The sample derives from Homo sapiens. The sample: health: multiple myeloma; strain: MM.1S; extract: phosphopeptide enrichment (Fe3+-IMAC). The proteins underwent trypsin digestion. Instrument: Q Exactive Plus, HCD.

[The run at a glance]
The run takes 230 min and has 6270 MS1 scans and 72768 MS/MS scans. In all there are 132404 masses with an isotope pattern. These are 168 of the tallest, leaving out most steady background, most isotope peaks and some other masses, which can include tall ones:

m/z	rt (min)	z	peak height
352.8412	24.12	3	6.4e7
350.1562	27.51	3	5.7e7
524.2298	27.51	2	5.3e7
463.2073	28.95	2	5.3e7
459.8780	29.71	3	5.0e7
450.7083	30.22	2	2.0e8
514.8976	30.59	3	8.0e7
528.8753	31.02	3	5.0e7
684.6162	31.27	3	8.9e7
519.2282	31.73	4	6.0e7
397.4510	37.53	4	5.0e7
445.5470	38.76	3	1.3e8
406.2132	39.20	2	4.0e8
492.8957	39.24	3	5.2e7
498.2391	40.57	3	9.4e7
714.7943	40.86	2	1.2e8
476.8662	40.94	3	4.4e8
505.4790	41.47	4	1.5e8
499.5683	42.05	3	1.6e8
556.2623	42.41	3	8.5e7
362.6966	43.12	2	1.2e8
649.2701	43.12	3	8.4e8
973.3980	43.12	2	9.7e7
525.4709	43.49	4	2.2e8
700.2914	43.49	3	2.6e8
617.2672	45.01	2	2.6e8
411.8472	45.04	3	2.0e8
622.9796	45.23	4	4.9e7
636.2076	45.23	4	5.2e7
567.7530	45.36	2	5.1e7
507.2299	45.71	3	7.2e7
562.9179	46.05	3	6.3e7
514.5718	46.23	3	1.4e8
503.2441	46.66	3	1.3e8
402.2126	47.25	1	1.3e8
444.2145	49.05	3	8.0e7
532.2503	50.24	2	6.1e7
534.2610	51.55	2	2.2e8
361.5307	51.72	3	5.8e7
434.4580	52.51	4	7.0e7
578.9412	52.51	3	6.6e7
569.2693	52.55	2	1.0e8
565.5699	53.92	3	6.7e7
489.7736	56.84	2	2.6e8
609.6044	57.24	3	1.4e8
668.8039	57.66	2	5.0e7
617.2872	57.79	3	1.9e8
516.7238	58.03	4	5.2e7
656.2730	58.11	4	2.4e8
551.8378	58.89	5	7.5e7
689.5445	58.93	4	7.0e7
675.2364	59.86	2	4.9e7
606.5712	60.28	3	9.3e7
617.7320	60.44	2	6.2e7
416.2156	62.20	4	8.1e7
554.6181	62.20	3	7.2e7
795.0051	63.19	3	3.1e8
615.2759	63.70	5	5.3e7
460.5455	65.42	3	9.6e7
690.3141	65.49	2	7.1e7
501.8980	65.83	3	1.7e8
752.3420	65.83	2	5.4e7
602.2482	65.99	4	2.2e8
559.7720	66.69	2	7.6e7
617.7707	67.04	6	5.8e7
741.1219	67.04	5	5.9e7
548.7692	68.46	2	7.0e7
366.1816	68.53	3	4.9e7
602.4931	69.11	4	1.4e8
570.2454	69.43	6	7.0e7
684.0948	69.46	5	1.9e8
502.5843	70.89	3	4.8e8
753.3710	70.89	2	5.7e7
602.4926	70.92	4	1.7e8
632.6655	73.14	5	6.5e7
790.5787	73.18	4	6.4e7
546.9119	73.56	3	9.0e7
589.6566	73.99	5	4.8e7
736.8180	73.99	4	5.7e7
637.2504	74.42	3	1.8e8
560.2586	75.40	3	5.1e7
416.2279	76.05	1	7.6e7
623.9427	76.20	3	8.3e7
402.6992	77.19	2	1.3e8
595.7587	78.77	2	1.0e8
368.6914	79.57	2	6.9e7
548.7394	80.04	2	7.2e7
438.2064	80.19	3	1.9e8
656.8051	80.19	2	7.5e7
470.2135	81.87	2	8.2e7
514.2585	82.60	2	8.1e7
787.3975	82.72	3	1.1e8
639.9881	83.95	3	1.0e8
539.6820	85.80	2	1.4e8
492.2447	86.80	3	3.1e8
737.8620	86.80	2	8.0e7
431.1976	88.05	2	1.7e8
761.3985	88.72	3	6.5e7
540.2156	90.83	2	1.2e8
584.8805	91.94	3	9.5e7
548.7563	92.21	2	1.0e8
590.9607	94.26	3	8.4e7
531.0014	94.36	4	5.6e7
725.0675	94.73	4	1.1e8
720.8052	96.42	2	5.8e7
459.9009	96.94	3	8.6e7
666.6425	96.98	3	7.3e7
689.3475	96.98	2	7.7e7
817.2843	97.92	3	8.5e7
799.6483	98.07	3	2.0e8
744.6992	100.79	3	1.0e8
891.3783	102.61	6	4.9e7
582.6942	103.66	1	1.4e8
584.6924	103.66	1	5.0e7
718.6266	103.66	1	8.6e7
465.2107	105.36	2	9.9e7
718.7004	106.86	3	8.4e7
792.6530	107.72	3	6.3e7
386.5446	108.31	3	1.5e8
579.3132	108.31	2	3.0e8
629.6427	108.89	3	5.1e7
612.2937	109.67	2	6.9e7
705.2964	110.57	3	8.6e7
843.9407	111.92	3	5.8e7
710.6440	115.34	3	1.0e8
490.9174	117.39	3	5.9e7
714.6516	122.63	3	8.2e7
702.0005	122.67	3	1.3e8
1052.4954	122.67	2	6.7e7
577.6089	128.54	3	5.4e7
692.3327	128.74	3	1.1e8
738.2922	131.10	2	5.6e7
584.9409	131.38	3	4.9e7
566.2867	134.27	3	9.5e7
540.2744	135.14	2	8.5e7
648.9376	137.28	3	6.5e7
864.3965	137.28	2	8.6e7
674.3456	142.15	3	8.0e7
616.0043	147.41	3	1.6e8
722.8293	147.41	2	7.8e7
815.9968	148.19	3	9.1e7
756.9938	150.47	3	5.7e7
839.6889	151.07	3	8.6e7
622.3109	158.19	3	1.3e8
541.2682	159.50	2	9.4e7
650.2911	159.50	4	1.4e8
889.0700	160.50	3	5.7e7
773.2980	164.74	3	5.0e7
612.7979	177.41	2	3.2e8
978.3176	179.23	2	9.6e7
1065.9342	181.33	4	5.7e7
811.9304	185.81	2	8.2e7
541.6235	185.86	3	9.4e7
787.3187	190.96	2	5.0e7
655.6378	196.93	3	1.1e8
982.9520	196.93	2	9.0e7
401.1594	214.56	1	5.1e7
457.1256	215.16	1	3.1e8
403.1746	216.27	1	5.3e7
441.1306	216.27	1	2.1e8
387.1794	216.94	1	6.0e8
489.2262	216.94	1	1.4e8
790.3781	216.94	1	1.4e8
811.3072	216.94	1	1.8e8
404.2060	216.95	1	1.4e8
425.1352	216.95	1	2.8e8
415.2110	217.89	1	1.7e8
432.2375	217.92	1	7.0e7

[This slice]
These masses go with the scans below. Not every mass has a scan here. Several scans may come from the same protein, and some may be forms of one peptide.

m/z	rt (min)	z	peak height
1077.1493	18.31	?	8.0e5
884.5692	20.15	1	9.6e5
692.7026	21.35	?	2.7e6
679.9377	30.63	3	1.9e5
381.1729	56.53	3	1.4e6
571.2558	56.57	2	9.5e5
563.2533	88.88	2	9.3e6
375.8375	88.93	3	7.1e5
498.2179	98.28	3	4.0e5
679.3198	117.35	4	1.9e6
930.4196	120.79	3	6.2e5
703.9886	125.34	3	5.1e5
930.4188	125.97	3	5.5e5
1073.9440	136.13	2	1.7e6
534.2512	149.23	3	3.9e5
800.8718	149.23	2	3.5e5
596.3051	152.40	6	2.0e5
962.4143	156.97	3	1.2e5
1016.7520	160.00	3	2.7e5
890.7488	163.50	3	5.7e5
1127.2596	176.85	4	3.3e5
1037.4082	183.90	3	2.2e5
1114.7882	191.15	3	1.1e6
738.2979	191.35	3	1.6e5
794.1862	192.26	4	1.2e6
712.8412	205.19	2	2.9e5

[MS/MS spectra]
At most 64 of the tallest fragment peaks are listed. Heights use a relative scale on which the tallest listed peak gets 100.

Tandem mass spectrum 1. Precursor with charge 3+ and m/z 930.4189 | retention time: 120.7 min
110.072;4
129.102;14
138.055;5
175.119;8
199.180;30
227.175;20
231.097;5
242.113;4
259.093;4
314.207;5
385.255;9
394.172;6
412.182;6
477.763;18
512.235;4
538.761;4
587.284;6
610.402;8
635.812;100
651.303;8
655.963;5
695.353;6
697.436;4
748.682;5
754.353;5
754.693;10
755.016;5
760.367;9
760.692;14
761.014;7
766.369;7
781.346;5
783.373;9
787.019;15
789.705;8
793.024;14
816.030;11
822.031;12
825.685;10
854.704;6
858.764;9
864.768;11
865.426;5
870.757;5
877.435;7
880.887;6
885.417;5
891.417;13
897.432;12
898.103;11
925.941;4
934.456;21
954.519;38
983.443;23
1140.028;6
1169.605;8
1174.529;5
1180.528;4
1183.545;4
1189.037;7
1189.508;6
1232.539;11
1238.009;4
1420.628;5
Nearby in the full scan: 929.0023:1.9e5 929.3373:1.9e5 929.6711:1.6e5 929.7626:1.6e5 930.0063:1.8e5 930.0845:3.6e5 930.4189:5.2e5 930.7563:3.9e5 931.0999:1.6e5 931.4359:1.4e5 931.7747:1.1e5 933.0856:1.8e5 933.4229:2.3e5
Annotation: {"175.119": "y(1)", "199.180": "a(2)", "227.175": "b(2)", "242.113": "SPG internal", "314.207": "b(3)", "538.761": "y(9)²⁺", "587.284": "y(10)²⁺", "635.812": "y(11)²⁺", "651.303": "y(5)", "825.685": "y(22)³⁺", "891.417": "y(15)²⁺", "897.432": "p-H3PO4³⁺", "934.456": "y(17)-H3PO4²⁺", "983.443": "y(17)²⁺", "1189.037": "y(22)-H3PO4²⁺", "1189.508": "y(21)²⁺", "1232.539": "y(23)-H3PO4²⁺", "1238.009": "y(22)²⁺", "1420.628": "b(14)-H3PO4"}
Peptide candidates:
- IISPGSST[Phospho]PSSTRS[Phospho]PPPGRDESYPR as its M+1 isotope (50%)
- IISPGS[Phospho]STPSSTRS[Phospho]PPPGRDESYPR as its M+1 isotope (10%)
- IISPGSS[Phospho]TPSSTRS[Phospho]PPPGRDESYPR as its M+1 isotope (5%)
- IISPGSST[Phospho]PSS[Phospho]TRSPPPGRDESYPR as its M+1 isotope (5%)
Localization is not certain.
Source protein: Regulation of nuclear pre-mRNA domain-containing protein 2 (RPRD2, Q5VT52), if the peptide is right

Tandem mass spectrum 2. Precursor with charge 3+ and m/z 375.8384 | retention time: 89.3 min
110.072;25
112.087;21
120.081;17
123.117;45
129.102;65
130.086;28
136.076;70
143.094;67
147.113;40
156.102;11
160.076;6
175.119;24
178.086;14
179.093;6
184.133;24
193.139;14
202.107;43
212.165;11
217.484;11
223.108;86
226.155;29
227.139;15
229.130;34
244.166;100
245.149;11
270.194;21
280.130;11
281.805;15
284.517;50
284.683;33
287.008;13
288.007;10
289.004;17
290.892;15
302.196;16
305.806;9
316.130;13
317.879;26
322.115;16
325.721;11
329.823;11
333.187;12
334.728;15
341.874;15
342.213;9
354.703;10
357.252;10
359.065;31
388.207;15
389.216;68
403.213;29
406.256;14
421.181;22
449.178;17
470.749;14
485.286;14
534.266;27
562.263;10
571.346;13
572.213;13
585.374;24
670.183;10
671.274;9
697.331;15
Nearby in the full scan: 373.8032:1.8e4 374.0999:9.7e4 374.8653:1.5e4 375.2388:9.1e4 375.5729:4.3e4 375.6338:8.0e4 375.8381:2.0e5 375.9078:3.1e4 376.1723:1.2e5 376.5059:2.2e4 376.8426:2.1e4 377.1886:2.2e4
Annotation: {"110.072": "imm H", "129.102": "y(1)-H2O", "130.086": "y(1)-NH3", "136.076": "imm Y", "147.113": "y(1)", "223.108": "a(2)", "226.155": "y(2)-H2O", "227.139": "y(2)-NH3", "244.166": "y(2)", "354.703": "y(6)²⁺", "357.252": "y(3)", "389.216": "y(7)-H3PO4²⁺", "470.749": "y(8)-H3PO4²⁺", "571.346": "y(5)", "572.213": "b(5)-H3PO4", "670.183": "b(5)", "671.274": "b(6)-H3PO4"}
Peptide candidates:
- SYS[Phospho]HDVLPK (98%)
Source protein: GRB2-associated-binding protein 1 (GAB1, Q13480)

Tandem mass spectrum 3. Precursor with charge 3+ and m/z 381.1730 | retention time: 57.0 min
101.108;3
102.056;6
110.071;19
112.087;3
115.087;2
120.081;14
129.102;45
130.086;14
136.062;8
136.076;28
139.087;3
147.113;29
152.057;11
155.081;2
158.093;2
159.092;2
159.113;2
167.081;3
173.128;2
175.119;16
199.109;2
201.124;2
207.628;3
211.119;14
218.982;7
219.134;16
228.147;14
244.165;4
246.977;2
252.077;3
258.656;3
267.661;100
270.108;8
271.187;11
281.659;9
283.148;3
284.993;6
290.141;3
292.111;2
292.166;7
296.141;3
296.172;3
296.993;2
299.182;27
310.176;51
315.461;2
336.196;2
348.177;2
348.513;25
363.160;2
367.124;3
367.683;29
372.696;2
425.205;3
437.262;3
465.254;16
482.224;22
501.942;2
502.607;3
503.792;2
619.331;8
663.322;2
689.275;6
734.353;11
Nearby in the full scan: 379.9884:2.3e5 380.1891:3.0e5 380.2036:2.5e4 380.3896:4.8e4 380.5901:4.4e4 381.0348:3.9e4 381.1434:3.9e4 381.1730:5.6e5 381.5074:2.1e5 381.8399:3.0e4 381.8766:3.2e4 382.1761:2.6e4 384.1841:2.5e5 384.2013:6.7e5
Annotation: {"101.108": "imm K", "112.087": "imm R-NH3", "129.102": "y(1)-H2O", "130.086": "y(1)-NH3", "136.076": "imm Y", "147.113": "y(1)", "155.081": "PG internal", "211.119": "b(2)-NH3", "228.147": "b(2)", "270.108": "PGD internal", "271.187": "a(3)", "281.659": "b(6)-H3PO4²⁺", "290.141": "y(5)²⁺", "292.166": "y(2)-H2O", "299.182": "b(3)", "310.176": "y(2)", "348.513": "p-H3PO4³⁺", "367.683": "b(8)-H3PO4²⁺", "425.205": "y(3)", "465.254": "b(5)-H3PO4", "482.224": "y(4)", "619.331": "b(7)-H3PO4", "734.353": "b(8)-H3PO4"}
Peptide candidates:
- ARAPS[Phospho]PGDYK (99%)
Source protein: Protein AF-17 (MLLT6, P55198)

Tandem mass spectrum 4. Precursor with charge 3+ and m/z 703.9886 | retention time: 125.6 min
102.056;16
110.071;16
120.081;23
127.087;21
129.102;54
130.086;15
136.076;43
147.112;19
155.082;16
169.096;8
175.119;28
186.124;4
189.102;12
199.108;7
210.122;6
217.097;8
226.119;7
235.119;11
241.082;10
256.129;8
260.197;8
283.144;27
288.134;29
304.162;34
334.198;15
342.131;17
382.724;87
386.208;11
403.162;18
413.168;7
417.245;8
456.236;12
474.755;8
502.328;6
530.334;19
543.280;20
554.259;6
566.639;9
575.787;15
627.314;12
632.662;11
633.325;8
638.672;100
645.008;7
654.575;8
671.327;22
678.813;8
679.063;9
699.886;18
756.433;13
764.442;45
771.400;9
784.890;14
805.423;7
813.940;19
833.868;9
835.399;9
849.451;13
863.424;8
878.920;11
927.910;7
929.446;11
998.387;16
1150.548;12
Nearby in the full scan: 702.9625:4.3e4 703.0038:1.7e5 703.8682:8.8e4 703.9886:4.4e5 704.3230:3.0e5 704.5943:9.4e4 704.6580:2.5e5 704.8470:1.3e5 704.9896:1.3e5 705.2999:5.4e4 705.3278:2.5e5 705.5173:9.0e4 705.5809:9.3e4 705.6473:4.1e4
Annotation: {"102.056": "imm E", "127.087": "a(2)", "155.082": "b(2)", "175.119": "y(1)", "256.129": "b(3)", "304.162": "y(2)", "386.208": "y(6)²⁺", "456.236": "y(8)-H3PO4²⁺", "627.314": "y(11)-H3PO4²⁺", "671.327": "p-H3PO4³⁺", "771.400": "y(6)", "784.890": "y(14)-H3PO4²⁺", "833.868": "y(14)²⁺", "835.399": "y(15)-H3PO4²⁺", "878.920": "y(16)-H3PO4²⁺", "927.910": "y(16)²⁺", "929.446": "y(17)-H3PO4²⁺"}
Peptide candidates:
- GPTSTSIDNIDGT[Phospho]PVRDER (99%)
Source protein: Regulation of nuclear pre-mRNA domain-containing protein 2 (RPRD2, Q5VT52)

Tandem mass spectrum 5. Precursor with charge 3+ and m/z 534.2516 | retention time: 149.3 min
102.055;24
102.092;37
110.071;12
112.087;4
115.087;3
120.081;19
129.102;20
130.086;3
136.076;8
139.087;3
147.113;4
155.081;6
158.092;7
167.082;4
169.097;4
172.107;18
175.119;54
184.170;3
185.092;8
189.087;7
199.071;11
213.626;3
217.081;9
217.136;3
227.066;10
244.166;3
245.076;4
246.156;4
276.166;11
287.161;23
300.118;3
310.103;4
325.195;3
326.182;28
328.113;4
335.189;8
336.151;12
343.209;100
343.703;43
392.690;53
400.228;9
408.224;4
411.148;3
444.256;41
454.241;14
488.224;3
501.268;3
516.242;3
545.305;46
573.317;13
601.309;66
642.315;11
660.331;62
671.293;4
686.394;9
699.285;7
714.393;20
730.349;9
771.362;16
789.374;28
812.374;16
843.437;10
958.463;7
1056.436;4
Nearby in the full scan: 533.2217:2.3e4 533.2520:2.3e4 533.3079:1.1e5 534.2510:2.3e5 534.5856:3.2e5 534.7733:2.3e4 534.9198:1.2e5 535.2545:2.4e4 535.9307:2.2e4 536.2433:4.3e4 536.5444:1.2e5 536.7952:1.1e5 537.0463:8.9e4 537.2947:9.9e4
Annotation: {"102.055": "imm E", "112.087": "imm R-NH3", "120.081": "imm F", "158.092": "y(1)-NH3", "169.097": "PA internal", "172.107": "y(3)²⁺", "175.119": "y(1)", "189.087": "DT-CO internal", "199.071": "DT-H2O internal", "213.626": "y(4)-H2O²⁺", "217.081": "DT internal", "227.066": "ED-H2O internal", "245.076": "ED internal", "246.156": "y(2)", "325.195": "y(3)-H2O", "326.182": "y(3)-NH3", "343.209": "y(3)", "444.256": "y(4)", "454.241": "b(4)-H3PO4", "545.305": "y(5)", "601.309": "b(5)-H3PO4", "642.315": "y(6)-H2O", "660.331": "y(6)", "671.293": "a(5)", "699.285": "b(5)", "714.393": "b(6)-H3PO4", "771.362": "y(7)-H2O", "789.374": "y(7)", "812.374": "b(6)", "843.437": "b(7)-H3PO4", "958.463": "b(8)-H3PO4", "1056.436": "b(8)"}
Peptide candidates:
- LDRS[Phospho]FLEDTTPAR (99%)
Source protein: Rab-like protein 6 (RABL6, Q3YEC7)

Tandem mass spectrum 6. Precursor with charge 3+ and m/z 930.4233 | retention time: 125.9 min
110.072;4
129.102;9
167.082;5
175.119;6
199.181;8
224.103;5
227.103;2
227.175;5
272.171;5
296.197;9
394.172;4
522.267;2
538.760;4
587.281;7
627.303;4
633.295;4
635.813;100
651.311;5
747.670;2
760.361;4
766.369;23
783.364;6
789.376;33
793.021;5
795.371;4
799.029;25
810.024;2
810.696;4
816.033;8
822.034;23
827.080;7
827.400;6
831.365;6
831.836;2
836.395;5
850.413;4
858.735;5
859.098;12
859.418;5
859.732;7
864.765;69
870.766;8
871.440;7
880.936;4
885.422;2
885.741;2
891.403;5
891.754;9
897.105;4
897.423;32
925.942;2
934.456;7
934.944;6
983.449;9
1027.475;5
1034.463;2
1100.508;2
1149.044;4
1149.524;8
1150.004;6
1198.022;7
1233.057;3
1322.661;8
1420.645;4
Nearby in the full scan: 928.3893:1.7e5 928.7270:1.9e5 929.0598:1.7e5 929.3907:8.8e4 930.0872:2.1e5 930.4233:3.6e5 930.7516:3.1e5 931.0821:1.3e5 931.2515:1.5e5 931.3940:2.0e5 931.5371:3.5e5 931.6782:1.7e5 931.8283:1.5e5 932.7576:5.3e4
Annotation: {"175.119": "y(1)", "199.181": "a(2)", "227.175": "b(2)", "272.171": "y(2)", "296.197": "b(3)-H3PO4", "394.172": "b(3)", "522.267": "y(4)", "538.760": "y(9)²⁺", "587.281": "y(10)²⁺", "627.303": "y(11)-NH3²⁺", "633.295": "y(5)-H2O", "635.813": "y(11)²⁺", "651.311": "y(5)", "799.029": "y(22)³⁺", "891.403": "y(15)²⁺", "897.423": "p-H3PO4³⁺", "934.456": "y(17)-H3PO4²⁺", "983.449": "y(17)²⁺", "1149.044": "y(22)-H3PO4²⁺", "1420.645": "b(14)-H3PO4"}
Peptide candidates:
- IIS[Phospho]PGSSTPSSTRS[Phospho]PPPGRDESYPR as its M+1 isotope (80%)
- IIS[Phospho]PGSSTPSS[Phospho]TRSPPPGRDESYPR as its M+1 isotope (10%)
- IIS[Phospho]PGSSTPSST[Phospho]RSPPPGRDESYPR as its M+1 isotope (5%)
Localization is not certain.
Source protein: Regulation of nuclear pre-mRNA domain-containing protein 2 (RPRD2, Q5VT52)

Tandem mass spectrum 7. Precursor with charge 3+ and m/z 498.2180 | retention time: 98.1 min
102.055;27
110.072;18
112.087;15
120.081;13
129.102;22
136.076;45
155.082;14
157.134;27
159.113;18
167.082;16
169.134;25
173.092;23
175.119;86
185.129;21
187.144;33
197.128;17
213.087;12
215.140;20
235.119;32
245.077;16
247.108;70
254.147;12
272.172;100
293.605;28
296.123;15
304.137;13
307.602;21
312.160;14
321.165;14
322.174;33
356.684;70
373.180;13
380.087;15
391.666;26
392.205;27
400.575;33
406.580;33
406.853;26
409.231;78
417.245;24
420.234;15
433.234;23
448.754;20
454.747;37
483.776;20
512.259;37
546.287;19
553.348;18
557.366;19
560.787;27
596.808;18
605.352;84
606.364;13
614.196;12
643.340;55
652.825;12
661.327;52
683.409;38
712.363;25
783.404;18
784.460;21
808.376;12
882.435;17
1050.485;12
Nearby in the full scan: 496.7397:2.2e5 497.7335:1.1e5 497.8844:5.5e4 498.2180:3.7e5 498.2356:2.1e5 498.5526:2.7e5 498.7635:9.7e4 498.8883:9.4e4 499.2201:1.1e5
Annotation: {"110.072": "imm H", "112.087": "imm R-NH3", "136.076": "imm Y", "175.119": "y(1)", "247.108": "a(2)", "380.087": "PDS[Phospho] internal", "392.205": "y(3)-NH3", "406.853": "y(10)³⁺", "409.231": "y(3)", "420.234": "y(7)²⁺", "454.747": "y(8)-H3PO4²⁺", "512.259": "y(9)-H3PO4²⁺", "560.787": "y(10)-H3PO4²⁺", "605.352": "y(5)", "614.196": "PDS[Phospho]PH internal"}
Peptide candidates:
- [Gln->pyro-Glu]-QYPDS[Phospho]PHPVPHR (99%)
Source protein: Regulation of nuclear pre-mRNA domain-containing protein 2 (RPRD2, Q5VT52)

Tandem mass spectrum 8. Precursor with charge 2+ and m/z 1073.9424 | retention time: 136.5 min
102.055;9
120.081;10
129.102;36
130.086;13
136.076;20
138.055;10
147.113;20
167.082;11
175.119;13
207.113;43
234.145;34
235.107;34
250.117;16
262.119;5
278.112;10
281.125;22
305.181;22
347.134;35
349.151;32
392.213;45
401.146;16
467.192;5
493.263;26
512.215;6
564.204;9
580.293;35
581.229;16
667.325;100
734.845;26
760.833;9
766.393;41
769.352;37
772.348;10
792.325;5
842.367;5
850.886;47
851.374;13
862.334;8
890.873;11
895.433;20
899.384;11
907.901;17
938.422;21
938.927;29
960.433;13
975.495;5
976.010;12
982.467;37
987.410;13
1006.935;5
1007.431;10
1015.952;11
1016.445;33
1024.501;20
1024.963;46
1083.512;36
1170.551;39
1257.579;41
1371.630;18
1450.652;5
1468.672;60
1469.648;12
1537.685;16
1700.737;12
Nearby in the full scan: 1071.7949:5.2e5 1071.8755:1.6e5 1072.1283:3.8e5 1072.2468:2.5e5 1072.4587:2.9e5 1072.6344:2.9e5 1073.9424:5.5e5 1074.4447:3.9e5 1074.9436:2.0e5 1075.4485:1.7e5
Annotation: {"102.055": "imm E", "120.081": "imm F", "129.102": "y(1)-H2O", "130.086": "y(1)-NH3", "136.076": "imm Y", "147.113": "y(1)", "207.113": "a(2)", "234.145": "y(2)", "235.107": "b(2)", "250.117": "NY-CO internal", "262.119": "FN internal", "278.112": "NY internal", "305.181": "y(3)", "349.151": "b(3)", "392.213": "y(4)", "493.263": "y(5)", "512.215": "b(4)", "580.293": "y(6)", "581.229": "b(5)-H3PO4", "667.325": "y(7)", "734.845": "y(15)²⁺", "766.393": "y(8)", "769.352": "y(16)-H3PO4²⁺", "792.325": "b(7)-H3PO4", "850.886": "y(17)-H3PO4²⁺", "890.873": "y(17)-H2O²⁺", "895.433": "y(9)", "907.901": "y(18)-H3PO4²⁺", "982.467": "y(10)", "1024.963": "p-H3PO4²⁺", "1083.512": "y(11)", "1170.551": "y(12)", "1257.579": "y(13)", "1371.630": "y(14)", "1450.652": "y(15)-H2O", "1468.672": "y(15)", "1537.685": "y(16)-H3PO4"}
Peptide candidates:
- SFNYS[Phospho]PNSSTSEVSSTSASK (99%)
Source protein: Regulation of nuclear pre-mRNA domain-containing protein 2 (RPRD2, Q5VT52)

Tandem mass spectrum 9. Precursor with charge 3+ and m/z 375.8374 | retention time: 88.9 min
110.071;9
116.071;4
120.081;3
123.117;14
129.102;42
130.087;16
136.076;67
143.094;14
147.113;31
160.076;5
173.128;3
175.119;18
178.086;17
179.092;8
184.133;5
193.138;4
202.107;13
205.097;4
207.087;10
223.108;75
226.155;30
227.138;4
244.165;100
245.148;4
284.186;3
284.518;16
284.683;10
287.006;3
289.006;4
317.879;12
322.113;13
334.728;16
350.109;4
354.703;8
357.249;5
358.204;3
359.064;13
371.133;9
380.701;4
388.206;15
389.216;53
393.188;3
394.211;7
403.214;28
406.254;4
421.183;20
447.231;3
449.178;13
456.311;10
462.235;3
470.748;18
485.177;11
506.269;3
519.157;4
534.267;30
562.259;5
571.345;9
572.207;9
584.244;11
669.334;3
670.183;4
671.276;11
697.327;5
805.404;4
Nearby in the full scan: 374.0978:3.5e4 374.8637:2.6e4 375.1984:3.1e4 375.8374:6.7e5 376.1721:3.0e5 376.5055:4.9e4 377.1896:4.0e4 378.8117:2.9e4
Same precursor as scan 2 and at about the same time. Recurring here: scan 2's b(5), y(1), y(2), y(3), y(5) and y(6)²⁺.
Annotation: {"110.071": "imm H", "129.102": "y(1)-H2O", "130.087": "y(1)-NH3", "136.076": "imm Y", "147.113": "y(1)", "223.108": "a(2)", "226.155": "y(2)-H2O", "227.138": "y(2)-NH3", "244.165": "y(2)", "354.703": "y(6)²⁺", "357.249": "y(3)", "389.216": "y(7)-H3PO4²⁺", "456.311": "y(4)", "470.748": "y(8)-H3PO4²⁺", "519.157": "S[Phospho]HDV internal", "571.345": "y(5)", "572.207": "b(5)-H3PO4", "670.183": "b(5)", "671.276": "b(6)-H3PO4"}
Peptide candidates:
- SYS[Phospho]HDVLPK (99%)
Source protein: GRB2-associated-binding protein 1 (GAB1, Q13480)

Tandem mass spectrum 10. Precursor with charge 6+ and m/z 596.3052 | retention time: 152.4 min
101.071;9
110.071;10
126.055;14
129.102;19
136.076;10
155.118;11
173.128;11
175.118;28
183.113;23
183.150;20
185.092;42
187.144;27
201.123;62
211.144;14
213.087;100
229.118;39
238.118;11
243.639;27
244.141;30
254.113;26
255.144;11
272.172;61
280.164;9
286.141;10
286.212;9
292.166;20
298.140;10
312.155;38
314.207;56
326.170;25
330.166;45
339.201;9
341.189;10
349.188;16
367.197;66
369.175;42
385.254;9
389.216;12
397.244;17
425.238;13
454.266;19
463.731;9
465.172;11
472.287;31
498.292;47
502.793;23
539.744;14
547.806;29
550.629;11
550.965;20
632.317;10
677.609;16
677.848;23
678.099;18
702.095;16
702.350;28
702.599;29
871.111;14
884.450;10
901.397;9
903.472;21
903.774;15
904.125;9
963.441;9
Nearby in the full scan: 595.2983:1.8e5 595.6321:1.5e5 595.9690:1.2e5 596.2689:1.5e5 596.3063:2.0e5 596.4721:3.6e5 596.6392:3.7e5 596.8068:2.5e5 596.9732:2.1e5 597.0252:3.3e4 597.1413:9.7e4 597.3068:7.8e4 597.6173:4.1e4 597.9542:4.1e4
Annotation: {"110.071": "imm H", "175.118": "y(1)", "201.123": "a(2)", "229.118": "b(2)", "255.144": "y(2)-NH3", "272.172": "y(2)", "292.166": "PPP internal", "312.155": "b(3)-H2O", "326.170": "IPD internal", "330.166": "b(3)", "385.254": "y(3)", "425.238": "b(4)-H2O", "472.287": "y(4)", "632.317": "y(5)", "901.397": "y(15)²⁺"}
Peptide candidates:
- LDTIPDIPPPRPPKPHPAHDRS[Phospho]PVETC[Carbamidomethyl]SIPR (55%)
- LDTIPDIPPPRPPKPHPAHDRSPVET[Phospho]C[Carbamidomethyl]SIPR (35%)
Localization is not certain.
Source protein: GRB2-associated-binding protein 1 (GAB1, Q13480)

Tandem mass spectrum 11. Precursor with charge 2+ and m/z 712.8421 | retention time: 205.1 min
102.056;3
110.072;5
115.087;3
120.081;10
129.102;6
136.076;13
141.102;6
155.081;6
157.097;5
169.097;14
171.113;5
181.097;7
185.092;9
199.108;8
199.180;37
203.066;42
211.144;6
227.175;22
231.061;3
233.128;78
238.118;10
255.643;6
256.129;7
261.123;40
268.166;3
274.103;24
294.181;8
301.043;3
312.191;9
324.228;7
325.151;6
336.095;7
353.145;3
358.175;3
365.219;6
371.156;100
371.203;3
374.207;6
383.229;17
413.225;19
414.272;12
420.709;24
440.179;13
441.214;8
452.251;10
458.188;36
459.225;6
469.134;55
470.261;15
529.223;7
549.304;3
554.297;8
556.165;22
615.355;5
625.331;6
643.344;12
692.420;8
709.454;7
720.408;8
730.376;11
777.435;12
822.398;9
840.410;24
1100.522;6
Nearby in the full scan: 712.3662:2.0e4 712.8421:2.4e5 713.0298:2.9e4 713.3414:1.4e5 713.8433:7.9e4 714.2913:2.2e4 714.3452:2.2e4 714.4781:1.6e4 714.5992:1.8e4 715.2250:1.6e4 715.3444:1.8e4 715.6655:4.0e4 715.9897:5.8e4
Annotation: {"136.076": "imm Y", "141.102": "PA-CO internal", "157.097": "SP-CO internal", "169.097": "PA internal", "171.113": "PT-CO internal", "181.097": "PT-H2O internal", "185.092": "SP internal", "199.108": "PT internal", "199.180": "a(2)", "203.066": "y(2)-H3PO4", "211.144": "LP internal", "227.175": "b(2)", "233.128": "PY-CO internal", "238.118": "ASP-H2O internal", "256.129": "ASP internal", "261.123": "PY internal", "274.103": "y(3)-H3PO4", "294.181": "PTL-H2O internal", "301.043": "y(2)", "312.191": "PTL internal", "324.228": "b(3)", "336.095": "PAS[Phospho] internal", "358.175": "PYP internal", "371.156": "y(4)-H3PO4", "374.207": "LPY internal", "383.229": "PTLA internal", "458.188": "y(5)-H3PO4", "459.225": "PYPT internal", "469.134": "y(4)", "470.261": "PTLAS internal", "529.223": "y(6)-H3PO4", "556.165": "y(5)", "643.344": "PYPTLA internal", "840.410": "y(9)-H3PO4", "1100.522": "y(11)-H3PO4"}
Peptide candidates:
- LLPYPTLASPAS[Phospho]D (99%)
Source protein: TCF3 fusion partner (TFPT, P0C1Z6)

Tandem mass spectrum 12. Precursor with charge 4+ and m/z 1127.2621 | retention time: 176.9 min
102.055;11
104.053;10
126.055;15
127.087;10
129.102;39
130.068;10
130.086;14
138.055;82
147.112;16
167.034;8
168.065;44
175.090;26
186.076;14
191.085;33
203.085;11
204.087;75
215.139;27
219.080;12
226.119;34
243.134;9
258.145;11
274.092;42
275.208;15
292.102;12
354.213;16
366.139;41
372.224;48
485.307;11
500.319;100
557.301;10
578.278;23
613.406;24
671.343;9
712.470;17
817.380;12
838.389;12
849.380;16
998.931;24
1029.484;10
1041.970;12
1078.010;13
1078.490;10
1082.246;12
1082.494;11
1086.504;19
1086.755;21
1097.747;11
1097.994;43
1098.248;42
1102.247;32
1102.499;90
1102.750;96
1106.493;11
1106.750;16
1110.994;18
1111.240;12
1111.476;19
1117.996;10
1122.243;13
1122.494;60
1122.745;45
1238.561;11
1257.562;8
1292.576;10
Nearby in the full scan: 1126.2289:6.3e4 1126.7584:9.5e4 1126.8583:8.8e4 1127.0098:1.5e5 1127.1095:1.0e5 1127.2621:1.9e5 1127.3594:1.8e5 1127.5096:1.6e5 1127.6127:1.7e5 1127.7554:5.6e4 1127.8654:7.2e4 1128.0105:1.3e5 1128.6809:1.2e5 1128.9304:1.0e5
Annotation: {"102.055": "a(1)", "104.053": "imm M", "129.102": "y(1)-H2O", "130.068": "y(2)-NH3²⁺", "130.086": "y(1)-NH3", "147.112": "y(1)", "215.139": "a(2)", "243.134": "b(2)", "258.145": "y(2)-H2O", "578.278": "y(5)", "817.380": "y(15)-CH4SO²⁺", "838.389": "y(22)³⁺", "849.380": "y(15)²⁺", "998.931": "y(18)²⁺", "1102.247": "p-H3PO4⁴⁺", "1102.499": "p-H3PO4⁴⁺ M+1", "1102.750": "p-H3PO4⁴⁺ M+2", "1111.476": "y(10)", "1117.996": "b(20)-NH3²⁺", "1122.243": "p-H2O⁴⁺", "1122.494": "p-NH3⁴⁺", "1122.745": "p-NH3⁴⁺ M+1"}
Peptide candidates:
- ELSNSVSTY[Phospho]RPFGLGSESPYKQPSDGM[Oxidation]ERPSSLMDSSQEK as its M+2 isotope (10%)
- ELSNSVSTYRPFGLGSES[Phospho]PYKQPSDGM[Oxidation]ERPSSLMDSSQEK as its M+2 isotope (10%)
- ELSNSVSTYRPFGLGSESPY[Phospho]KQPSDGM[Oxidation]ERPSSLMDSSQEK as its M+2 isotope (10%)
- ELSNS[Phospho]VSTYRPFGLGSESPYKQPSDGM[Oxidation]ERPSSLMDSSQEK as its M+2 isotope (10%)
Localization is not certain.
Source protein: Regulation of nuclear pre-mRNA domain-containing protein 2 (RPRD2, Q5VT52), if the peptide is right

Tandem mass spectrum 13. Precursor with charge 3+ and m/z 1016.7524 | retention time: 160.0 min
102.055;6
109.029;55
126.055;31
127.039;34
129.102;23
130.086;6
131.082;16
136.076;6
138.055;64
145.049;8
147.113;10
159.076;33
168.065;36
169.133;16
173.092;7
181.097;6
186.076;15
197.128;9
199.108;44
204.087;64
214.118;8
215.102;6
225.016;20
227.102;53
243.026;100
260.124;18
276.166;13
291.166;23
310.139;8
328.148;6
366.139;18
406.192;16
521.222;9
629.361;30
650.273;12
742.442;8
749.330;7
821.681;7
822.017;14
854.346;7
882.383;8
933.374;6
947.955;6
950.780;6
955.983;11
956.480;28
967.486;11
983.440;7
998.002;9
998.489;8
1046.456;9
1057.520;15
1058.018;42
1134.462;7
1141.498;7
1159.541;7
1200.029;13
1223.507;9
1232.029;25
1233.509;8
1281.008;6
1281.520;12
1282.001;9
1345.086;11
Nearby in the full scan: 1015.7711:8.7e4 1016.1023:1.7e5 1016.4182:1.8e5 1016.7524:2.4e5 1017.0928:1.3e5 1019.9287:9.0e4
Annotation: {"102.055": "imm E", "129.102": "y(1)-H2O", "130.086": "y(1)-NH3", "131.082": "a(2)", "147.113": "y(1)", "159.076": "b(2)", "260.124": "b(3)", "291.166": "y(3)", "406.192": "y(4)", "521.222": "y(5)", "749.330": "y(7)", "933.374": "y(9)-H3PO4", "1046.456": "y(10)-H3PO4", "1232.029": "y(22)-H3PO4²⁺", "1281.008": "y(22)²⁺", "1281.520": "y(22)²⁺ M+1"}
Peptide candidates:
- SATPEPVTDNRDVEDM[Oxidation]ELS[Phospho]DVEDDGSK as its M+2 isotope (85%)
Source protein: Regulation of nuclear pre-mRNA domain-containing protein 2 (RPRD2, Q5VT52)

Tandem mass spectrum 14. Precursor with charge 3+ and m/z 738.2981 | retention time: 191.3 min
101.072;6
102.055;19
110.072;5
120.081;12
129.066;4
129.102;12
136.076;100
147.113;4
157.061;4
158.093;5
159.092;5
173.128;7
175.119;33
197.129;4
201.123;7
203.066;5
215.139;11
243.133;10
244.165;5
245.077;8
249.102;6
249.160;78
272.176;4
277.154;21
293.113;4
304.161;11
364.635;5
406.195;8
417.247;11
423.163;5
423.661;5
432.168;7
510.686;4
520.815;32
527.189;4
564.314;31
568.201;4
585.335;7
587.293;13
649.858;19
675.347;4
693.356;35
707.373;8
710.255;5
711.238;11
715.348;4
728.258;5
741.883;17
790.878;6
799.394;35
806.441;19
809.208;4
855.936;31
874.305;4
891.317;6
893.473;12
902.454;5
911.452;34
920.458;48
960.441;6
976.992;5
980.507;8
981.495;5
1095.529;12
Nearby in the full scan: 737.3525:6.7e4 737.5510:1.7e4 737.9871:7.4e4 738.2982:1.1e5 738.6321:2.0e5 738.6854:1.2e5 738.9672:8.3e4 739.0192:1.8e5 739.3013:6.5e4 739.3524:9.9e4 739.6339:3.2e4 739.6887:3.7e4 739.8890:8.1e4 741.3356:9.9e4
Annotation: {"101.072": "a(1)", "102.055": "imm E", "110.072": "imm H", "120.081": "imm F", "136.076": "imm Y", "158.093": "y(1)-NH3", "175.119": "y(1)", "304.161": "y(2)", "364.635": "b(6)-H3PO4²⁺", "417.247": "y(3)", "510.686": "b(8)-H3PO4²⁺", "527.189": "b(4)-NH3", "564.314": "y(4)", "568.201": "b(9)-H3PO4²⁺", "675.347": "y(5)-H2O", "693.356": "y(5)", "728.258": "b(6)-H3PO4", "806.441": "y(6)", "809.208": "b(6)-NH3", "893.473": "y(7)", "980.507": "y(8)", "1095.529": "y(9)"}
Peptide candidates:
- QHDYS[Phospho]DYEDSSLEFLER (99%)
Source protein: PHD finger protein 20-like protein 1 (PHF20L1, A8MW92)

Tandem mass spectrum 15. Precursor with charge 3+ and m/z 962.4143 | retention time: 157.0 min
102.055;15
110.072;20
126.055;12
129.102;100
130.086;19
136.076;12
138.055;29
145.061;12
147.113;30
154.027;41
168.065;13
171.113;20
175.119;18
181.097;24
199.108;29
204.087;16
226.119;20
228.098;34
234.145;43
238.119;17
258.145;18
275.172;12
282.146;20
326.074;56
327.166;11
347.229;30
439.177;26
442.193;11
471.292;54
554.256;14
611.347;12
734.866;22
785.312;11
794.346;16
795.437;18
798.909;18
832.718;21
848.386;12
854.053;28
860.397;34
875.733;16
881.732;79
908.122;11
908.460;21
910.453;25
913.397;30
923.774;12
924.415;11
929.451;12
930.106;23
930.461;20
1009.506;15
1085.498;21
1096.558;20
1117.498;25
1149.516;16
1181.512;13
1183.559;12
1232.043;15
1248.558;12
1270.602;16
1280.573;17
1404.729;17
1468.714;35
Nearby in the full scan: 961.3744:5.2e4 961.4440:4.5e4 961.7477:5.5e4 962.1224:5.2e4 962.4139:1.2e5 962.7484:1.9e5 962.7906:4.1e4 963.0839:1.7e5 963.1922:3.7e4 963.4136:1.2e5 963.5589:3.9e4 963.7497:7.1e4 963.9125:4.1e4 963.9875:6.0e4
Annotation: {"102.055": "imm E", "129.102": "y(1)-H2O", "130.086": "y(1)-NH3", "145.061": "b(2)", "147.113": "y(1)", "228.098": "b(3)-H3PO4", "234.145": "y(2)", "326.074": "b(3)", "327.166": "PTQ internal", "347.229": "y(3)", "442.193": "PTQD internal", "554.256": "b(6)-H3PO4", "734.866": "y(14)²⁺", "795.437": "y(7)", "798.909": "y(15)²⁺", "854.053": "y(23)³⁺", "910.453": "y(8)", "1085.498": "y(20)-CH4SO²⁺", "1096.558": "y(10)", "1117.498": "y(20)²⁺", "1181.512": "y(21)²⁺", "1232.043": "y(22)²⁺", "1270.602": "y(12)", "1280.573": "y(23)²⁺", "1404.729": "y(14)-CH4SO", "1468.714": "y(14)"}
Peptide candidates:
- SGT[Phospho]PTQDEM[Oxidation]MDKPTSSSVDTM[Oxidation]SLLSK (50%)
- SGT[Phospho]PTQDEMM[Oxidation]DKPTSSSVDTM[Oxidation]SLLSK (45%)
Localization is not certain.
Source protein: Regulation of nuclear pre-mRNA domain-containing protein 2 (RPRD2, Q5VT52)

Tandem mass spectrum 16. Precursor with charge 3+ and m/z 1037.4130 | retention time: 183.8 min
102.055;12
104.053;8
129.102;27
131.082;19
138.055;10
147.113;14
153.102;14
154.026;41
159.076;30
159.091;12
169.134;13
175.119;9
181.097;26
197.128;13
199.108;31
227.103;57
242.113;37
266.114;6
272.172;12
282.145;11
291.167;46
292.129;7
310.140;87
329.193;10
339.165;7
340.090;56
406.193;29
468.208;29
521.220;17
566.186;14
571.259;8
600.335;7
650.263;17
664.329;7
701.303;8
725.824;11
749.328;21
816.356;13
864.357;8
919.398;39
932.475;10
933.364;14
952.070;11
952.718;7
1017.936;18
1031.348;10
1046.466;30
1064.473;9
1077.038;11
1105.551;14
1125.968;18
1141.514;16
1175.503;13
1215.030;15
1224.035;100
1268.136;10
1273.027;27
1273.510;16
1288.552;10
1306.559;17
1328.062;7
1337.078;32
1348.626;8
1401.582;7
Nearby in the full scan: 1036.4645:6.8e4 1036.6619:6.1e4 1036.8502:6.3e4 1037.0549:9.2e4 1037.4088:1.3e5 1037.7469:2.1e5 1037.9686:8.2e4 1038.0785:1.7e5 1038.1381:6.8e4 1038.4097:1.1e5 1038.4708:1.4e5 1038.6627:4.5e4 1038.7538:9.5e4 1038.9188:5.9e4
Annotation: {"102.055": "imm E", "104.053": "imm M", "129.102": "y(1)-H2O", "131.082": "a(2)", "147.113": "y(1)", "159.076": "b(2)", "169.134": "PV-CO internal", "197.128": "PV internal", "199.108": "PE-CO internal", "227.103": "PE internal", "242.113": "b(3)-H3PO4", "291.167": "y(3)", "339.165": "b(4)-H3PO4", "340.090": "b(3)", "406.193": "y(4)", "468.208": "b(5)-H3PO4", "521.220": "y(5)", "566.186": "b(5)", "650.263": "y(6)", "664.329": "b(7)-H3PO4", "749.328": "y(7)", "864.357": "y(8)", "1017.936": "y(18)-H3PO4²⁺", "1031.348": "y(9)", "1046.466": "y(10)-H3PO4", "1125.968": "y(20)-H3PO4²⁺", "1175.503": "y(11)-H3PO4", "1224.035": "y(22)-H3PO4²⁺", "1273.027": "y(22)²⁺", "1288.552": "y(23)-H3PO4²⁺", "1337.078": "y(24)-H3PO4²⁺"}
Peptide candidates:
- SAT[Phospho]PEPVTDNRDVEDMELS[Phospho]DVEDDGSK (95%)
Source protein: Regulation of nuclear pre-mRNA domain-containing protein 2 (RPRD2, Q5VT52)

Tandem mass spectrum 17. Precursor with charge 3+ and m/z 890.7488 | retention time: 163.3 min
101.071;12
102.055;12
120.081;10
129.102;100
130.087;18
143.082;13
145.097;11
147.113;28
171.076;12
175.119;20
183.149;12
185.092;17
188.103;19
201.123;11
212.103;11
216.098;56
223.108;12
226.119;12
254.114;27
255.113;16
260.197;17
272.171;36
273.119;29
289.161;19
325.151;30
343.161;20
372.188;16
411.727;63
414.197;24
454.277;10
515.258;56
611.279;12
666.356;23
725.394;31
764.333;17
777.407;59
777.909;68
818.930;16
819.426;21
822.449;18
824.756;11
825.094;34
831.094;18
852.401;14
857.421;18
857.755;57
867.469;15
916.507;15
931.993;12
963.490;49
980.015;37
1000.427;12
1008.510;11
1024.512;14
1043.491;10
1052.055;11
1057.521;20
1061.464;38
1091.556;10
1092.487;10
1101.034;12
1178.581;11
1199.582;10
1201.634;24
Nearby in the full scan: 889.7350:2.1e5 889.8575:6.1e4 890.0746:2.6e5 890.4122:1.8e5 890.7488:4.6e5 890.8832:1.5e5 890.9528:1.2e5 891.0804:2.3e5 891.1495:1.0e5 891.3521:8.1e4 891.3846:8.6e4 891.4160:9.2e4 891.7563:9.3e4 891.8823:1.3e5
Annotation: {"129.102": "y(1)-H2O", "130.087": "y(1)-NH3", "147.113": "y(1)", "188.103": "a(2)", "216.098": "b(2)", "260.197": "y(2)", "273.119": "b(3)", "372.188": "b(4)", "916.507": "y(9)", "1057.521": "y(21)-H3PO4²⁺", "1101.034": "y(22)-H3PO4²⁺", "1201.634": "y(12)"}
Peptide candidates:
- NTGVSPASRPS[Phospho]PGT[Phospho]PTSPSNLTSGLK (50%)
- NTGVSPAS[Phospho]RPS[Phospho]PGTPTSPSNLTSGLK (10%)
- NTGVS[Phospho]PASRPS[Phospho]PGTPTSPSNLTSGLK (10%)
- NTGVSPASRPS[Phospho]PGTPTS[Phospho]PSNLTSGLK (5%)
Localization is not certain.
Source protein: Regulation of nuclear pre-mRNA domain-containing protein 2 (RPRD2, Q5VT52), if the peptide is right

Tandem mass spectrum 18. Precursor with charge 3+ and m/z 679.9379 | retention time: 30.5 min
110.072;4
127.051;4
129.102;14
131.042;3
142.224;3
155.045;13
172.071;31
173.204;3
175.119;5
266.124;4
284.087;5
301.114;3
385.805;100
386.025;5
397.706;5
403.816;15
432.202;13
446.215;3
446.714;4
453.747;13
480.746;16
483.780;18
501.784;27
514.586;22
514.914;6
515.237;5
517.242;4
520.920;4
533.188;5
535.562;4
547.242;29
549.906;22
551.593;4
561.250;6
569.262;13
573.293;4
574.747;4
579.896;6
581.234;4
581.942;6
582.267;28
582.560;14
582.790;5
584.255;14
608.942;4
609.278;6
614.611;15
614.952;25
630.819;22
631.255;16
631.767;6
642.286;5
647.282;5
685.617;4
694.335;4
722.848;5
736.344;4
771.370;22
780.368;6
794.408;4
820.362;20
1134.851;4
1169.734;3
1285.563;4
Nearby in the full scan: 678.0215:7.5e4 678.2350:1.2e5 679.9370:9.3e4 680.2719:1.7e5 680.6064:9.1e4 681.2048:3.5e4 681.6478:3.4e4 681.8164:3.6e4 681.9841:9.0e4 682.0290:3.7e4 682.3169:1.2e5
Annotation: {"110.072": "imm H", "155.045": "b(2)-NH3", "172.071": "b(2)", "175.119": "y(1)", "284.087": "b(3)-NH3", "301.114": "b(3)", "397.706": "y(6)²⁺", "432.202": "y(3)", "480.746": "y(8)-H3PO4²⁺", "569.262": "y(4)", "647.282": "p-H3PO4³⁺", "794.408": "y(6)", "820.362": "y(14)-H3PO4²⁺"}
Peptide candidates:
- GNEPGSDRS[Phospho]PS[Phospho]PKHPC[Carbamidomethyl]R (95%)
Source protein: a variant or close relative of Regulation of nuclear pre-mRNA domain-containing protein 2 (RPRD2, Q5VT52)

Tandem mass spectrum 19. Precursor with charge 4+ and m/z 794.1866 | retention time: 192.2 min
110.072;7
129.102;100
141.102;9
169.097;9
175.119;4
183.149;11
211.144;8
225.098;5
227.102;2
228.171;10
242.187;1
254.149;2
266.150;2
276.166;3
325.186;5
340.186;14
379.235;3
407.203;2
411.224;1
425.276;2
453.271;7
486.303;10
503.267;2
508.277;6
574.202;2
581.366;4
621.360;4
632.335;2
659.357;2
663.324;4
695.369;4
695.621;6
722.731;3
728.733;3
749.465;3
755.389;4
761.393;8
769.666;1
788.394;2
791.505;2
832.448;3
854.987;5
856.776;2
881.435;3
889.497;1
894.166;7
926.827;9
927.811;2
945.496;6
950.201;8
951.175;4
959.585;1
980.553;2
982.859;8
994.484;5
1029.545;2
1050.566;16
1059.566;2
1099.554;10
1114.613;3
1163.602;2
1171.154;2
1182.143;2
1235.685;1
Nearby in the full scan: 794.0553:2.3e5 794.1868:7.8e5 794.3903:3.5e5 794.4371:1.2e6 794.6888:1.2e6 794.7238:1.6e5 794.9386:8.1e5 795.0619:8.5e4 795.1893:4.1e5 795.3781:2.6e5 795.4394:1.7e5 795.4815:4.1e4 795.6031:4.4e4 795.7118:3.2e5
Annotation: {"175.119": "y(1)", "211.144": "b(2)-NH3", "228.171": "b(2)", "266.150": "PAP internal", "276.166": "y(2)", "340.186": "PLE internal", "379.235": "b(4)-NH3", "411.224": "APLE internal", "453.271": "PLEI internal", "486.303": "y(4)", "503.267": "y(8)²⁺", "508.277": "PAPLE internal", "581.366": "PLEIK internal", "621.360": "PAPLEI internal", "659.357": "y(11)²⁺", "663.324": "y(16)³⁺", "788.394": "y(13)²⁺", "832.448": "y(14)-H3PO4²⁺", "856.776": "y(21)³⁺", "881.435": "y(14)²⁺", "926.827": "y(23)³⁺", "945.496": "y(16)-H3PO4²⁺", "959.585": "b(9)-NH3", "982.859": "y(25)³⁺", "994.484": "y(16)²⁺", "1050.566": "y(18)-H3PO4²⁺", "1099.554": "y(18)²⁺", "1114.613": "y(19)-H3PO4²⁺", "1163.602": "y(19)²⁺", "1171.154": "y(20)-H3PO4²⁺", "1235.685": "y(21)-H3PO4²⁺"}
Peptide candidates:
- VKPAPLEIKPLPEWEELQAPVRS[Phospho]PITR (99%)
Source protein: GRB2-associated-binding protein 1 (GAB1, Q13480)

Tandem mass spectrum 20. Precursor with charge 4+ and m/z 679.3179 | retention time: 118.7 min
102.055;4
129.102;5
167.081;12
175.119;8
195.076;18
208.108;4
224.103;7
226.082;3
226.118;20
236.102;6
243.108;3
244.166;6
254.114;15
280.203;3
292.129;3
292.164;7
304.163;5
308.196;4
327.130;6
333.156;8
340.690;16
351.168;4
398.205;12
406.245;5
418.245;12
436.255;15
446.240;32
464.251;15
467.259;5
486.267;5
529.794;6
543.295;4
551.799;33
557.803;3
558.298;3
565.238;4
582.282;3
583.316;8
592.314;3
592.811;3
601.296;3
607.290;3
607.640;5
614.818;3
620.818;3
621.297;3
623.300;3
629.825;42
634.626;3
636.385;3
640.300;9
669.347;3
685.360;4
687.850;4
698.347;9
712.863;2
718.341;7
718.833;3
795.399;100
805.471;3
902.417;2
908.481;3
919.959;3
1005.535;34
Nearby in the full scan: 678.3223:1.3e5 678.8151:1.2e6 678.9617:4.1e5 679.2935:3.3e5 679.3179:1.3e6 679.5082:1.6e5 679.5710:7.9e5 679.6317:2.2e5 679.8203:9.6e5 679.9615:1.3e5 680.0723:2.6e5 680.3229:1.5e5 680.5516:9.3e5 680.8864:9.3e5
Annotation: {"102.055": "imm E", "175.119": "y(1)", "254.114": "b(3)-H3PO4", "292.164": "y(5)²⁺", "340.690": "y(6)²⁺", "486.267": "y(4)", "583.316": "y(5)", "685.360": "y(18)³⁺"}
Peptide candidates:
- SS[Phospho]PKT[Phospho]PPRRPVPVADC[Carbamidomethyl]EPPPVDR (45%)
- S[Phospho]SPKT[Phospho]PPRRPVPVADC[Carbamidomethyl]EPPPVDR (35%)
- S[Phospho]S[Phospho]PKTPPRRPVPVADC[Carbamidomethyl]EPPPVDR (10%)
Localization is not certain.
Source protein: GRB2-associated-binding protein 1 (GAB1, Q13480)

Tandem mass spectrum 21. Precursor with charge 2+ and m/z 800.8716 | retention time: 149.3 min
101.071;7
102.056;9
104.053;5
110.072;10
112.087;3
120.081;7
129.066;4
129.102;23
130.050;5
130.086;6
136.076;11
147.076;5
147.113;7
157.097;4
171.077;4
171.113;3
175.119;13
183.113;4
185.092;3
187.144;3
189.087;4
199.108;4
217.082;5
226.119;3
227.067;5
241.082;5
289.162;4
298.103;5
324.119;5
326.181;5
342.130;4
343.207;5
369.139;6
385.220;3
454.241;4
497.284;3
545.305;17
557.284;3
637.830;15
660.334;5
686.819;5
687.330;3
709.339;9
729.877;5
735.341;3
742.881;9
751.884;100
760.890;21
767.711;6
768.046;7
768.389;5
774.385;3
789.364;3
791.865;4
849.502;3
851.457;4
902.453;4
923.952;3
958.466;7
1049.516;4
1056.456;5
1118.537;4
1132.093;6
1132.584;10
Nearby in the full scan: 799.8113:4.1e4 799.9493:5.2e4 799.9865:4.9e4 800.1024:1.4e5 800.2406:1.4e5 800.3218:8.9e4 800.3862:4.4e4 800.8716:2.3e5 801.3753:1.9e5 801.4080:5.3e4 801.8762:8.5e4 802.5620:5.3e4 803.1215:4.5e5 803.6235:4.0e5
Same neutral mass as scan 5, in a different charge state and at about the same time. Shared peaks include that scan's b(8), y(1), y(3), y(5), y(6) and y(7).
Annotation: {"102.056": "imm E", "112.087": "imm R-NH3", "120.081": "imm F", "171.113": "TP-CO internal", "175.119": "y(1)", "189.087": "DT-CO internal", "199.108": "TP internal", "217.082": "DT internal", "326.181": "y(3)-NH3", "343.207": "y(3)", "385.220": "b(3)", "454.241": "b(4)-H3PO4", "545.305": "y(5)", "637.830": "y(11)-H3PO4²⁺", "660.334": "y(6)", "686.819": "y(11)²⁺", "751.884": "p-H3PO4²⁺", "789.364": "y(7)", "791.865": "p-H2O²⁺", "902.453": "y(8)", "958.466": "b(8)-H3PO4", "1049.516": "y(9)", "1056.456": "b(8)", "1118.537": "y(10)-H3PO4"}
Peptide candidates:
- LDRS[Phospho]FLEDTTPAR (99%)
Source protein: Rab-like protein 6 (RABL6, Q3YEC7)

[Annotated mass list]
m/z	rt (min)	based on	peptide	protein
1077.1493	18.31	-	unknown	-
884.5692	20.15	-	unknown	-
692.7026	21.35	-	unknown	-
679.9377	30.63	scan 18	GNEPGSDRS[Phospho]PS[Phospho]PKHPC[Carbamidomethyl]R	a variant or close relative of RPRD2
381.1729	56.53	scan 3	ARAPS[Phospho]PGDYK	MLLT6
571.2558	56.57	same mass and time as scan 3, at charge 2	ARAPS[Phospho]PGDYK	MLLT6
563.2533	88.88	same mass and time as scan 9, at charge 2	SYS[Phospho]HDVLPK	GAB1
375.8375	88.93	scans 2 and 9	SYS[Phospho]HDVLPK	GAB1
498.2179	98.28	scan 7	[Gln->pyro-Glu]-QYPDS[Phospho]PHPVPHR	RPRD2
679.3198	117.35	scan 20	SS[Phospho]PKT[Phospho]PPRRPVPVADC[Carbamidomethyl]EPPPVDR (site uncertain)	GAB1
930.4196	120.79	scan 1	IISPGSST[Phospho]PSSTRS[Phospho]PPPGRDESYPR as its M+1 isotope (only a guess)	RPRD2, if the peptide is right
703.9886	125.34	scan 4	GPTSTSIDNIDGT[Phospho]PVRDER	RPRD2
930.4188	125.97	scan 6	IIS[Phospho]PGSSTPSSTRS[Phospho]PPPGRDESYPR as its M+1 isotope (site uncertain)	RPRD2
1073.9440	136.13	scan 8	SFNYS[Phospho]PNSSTSEVSSTSASK	RPRD2
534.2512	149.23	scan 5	LDRS[Phospho]FLEDTTPAR	RABL6
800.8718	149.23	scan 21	LDRS[Phospho]FLEDTTPAR	RABL6
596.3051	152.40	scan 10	LDTIPDIPPPRPPKPHPAHDRS[Phospho]PVETC[Carbamidomethyl]SIPR (site uncertain)	GAB1
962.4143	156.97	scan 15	SGT[Phospho]PTQDEM[Oxidation]MDKPTSSSVDTM[Oxidation]SLLSK (site uncertain)	RPRD2
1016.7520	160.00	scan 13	SATPEPVTDNRDVEDM[Oxidation]ELS[Phospho]DVEDDGSK as its M+2 isotope	RPRD2
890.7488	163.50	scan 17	NTGVSPASRPS[Phospho]PGT[Phospho]PTSPSNLTSGLK (only a guess)	RPRD2, if the peptide is right
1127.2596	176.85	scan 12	ELSNSVSTY[Phospho]RPFGLGSESPYKQPSDGM[Oxidation]ERPSSLMDSSQEK as its M+2 isotope (only a guess)	RPRD2, if the peptide is right
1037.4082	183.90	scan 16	SAT[Phospho]PEPVTDNRDVEDMELS[Phospho]DVEDDGSK	RPRD2
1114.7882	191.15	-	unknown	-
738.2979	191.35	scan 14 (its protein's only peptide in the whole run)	QHDYS[Phospho]DYEDSSLEFLER	PHF20L1 (rests on one peptide)
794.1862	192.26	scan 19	VKPAPLEIKPLPEWEELQAPVRS[Phospho]PITR	GAB1
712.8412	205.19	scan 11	LLPYPTLASPAS[Phospho]D	TFPT

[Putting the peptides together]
- Scans 2, 9, 10, 19 and 20: 4 peptides of GRB2-associated-binding protein 1 (GAB1, Q13480). These scans cover residues 264-272, 334-364, 499-521 and 529-555 of its 694 residues.
- Scans 4, 6, 7, 8, 13, 15, 16 and 18: 7 peptides of Regulation of nuclear pre-mRNA domain-containing protein 2 (RPRD2, Q5VT52) or of its close relatives. Scans 1, 12 and 17 may belong here too.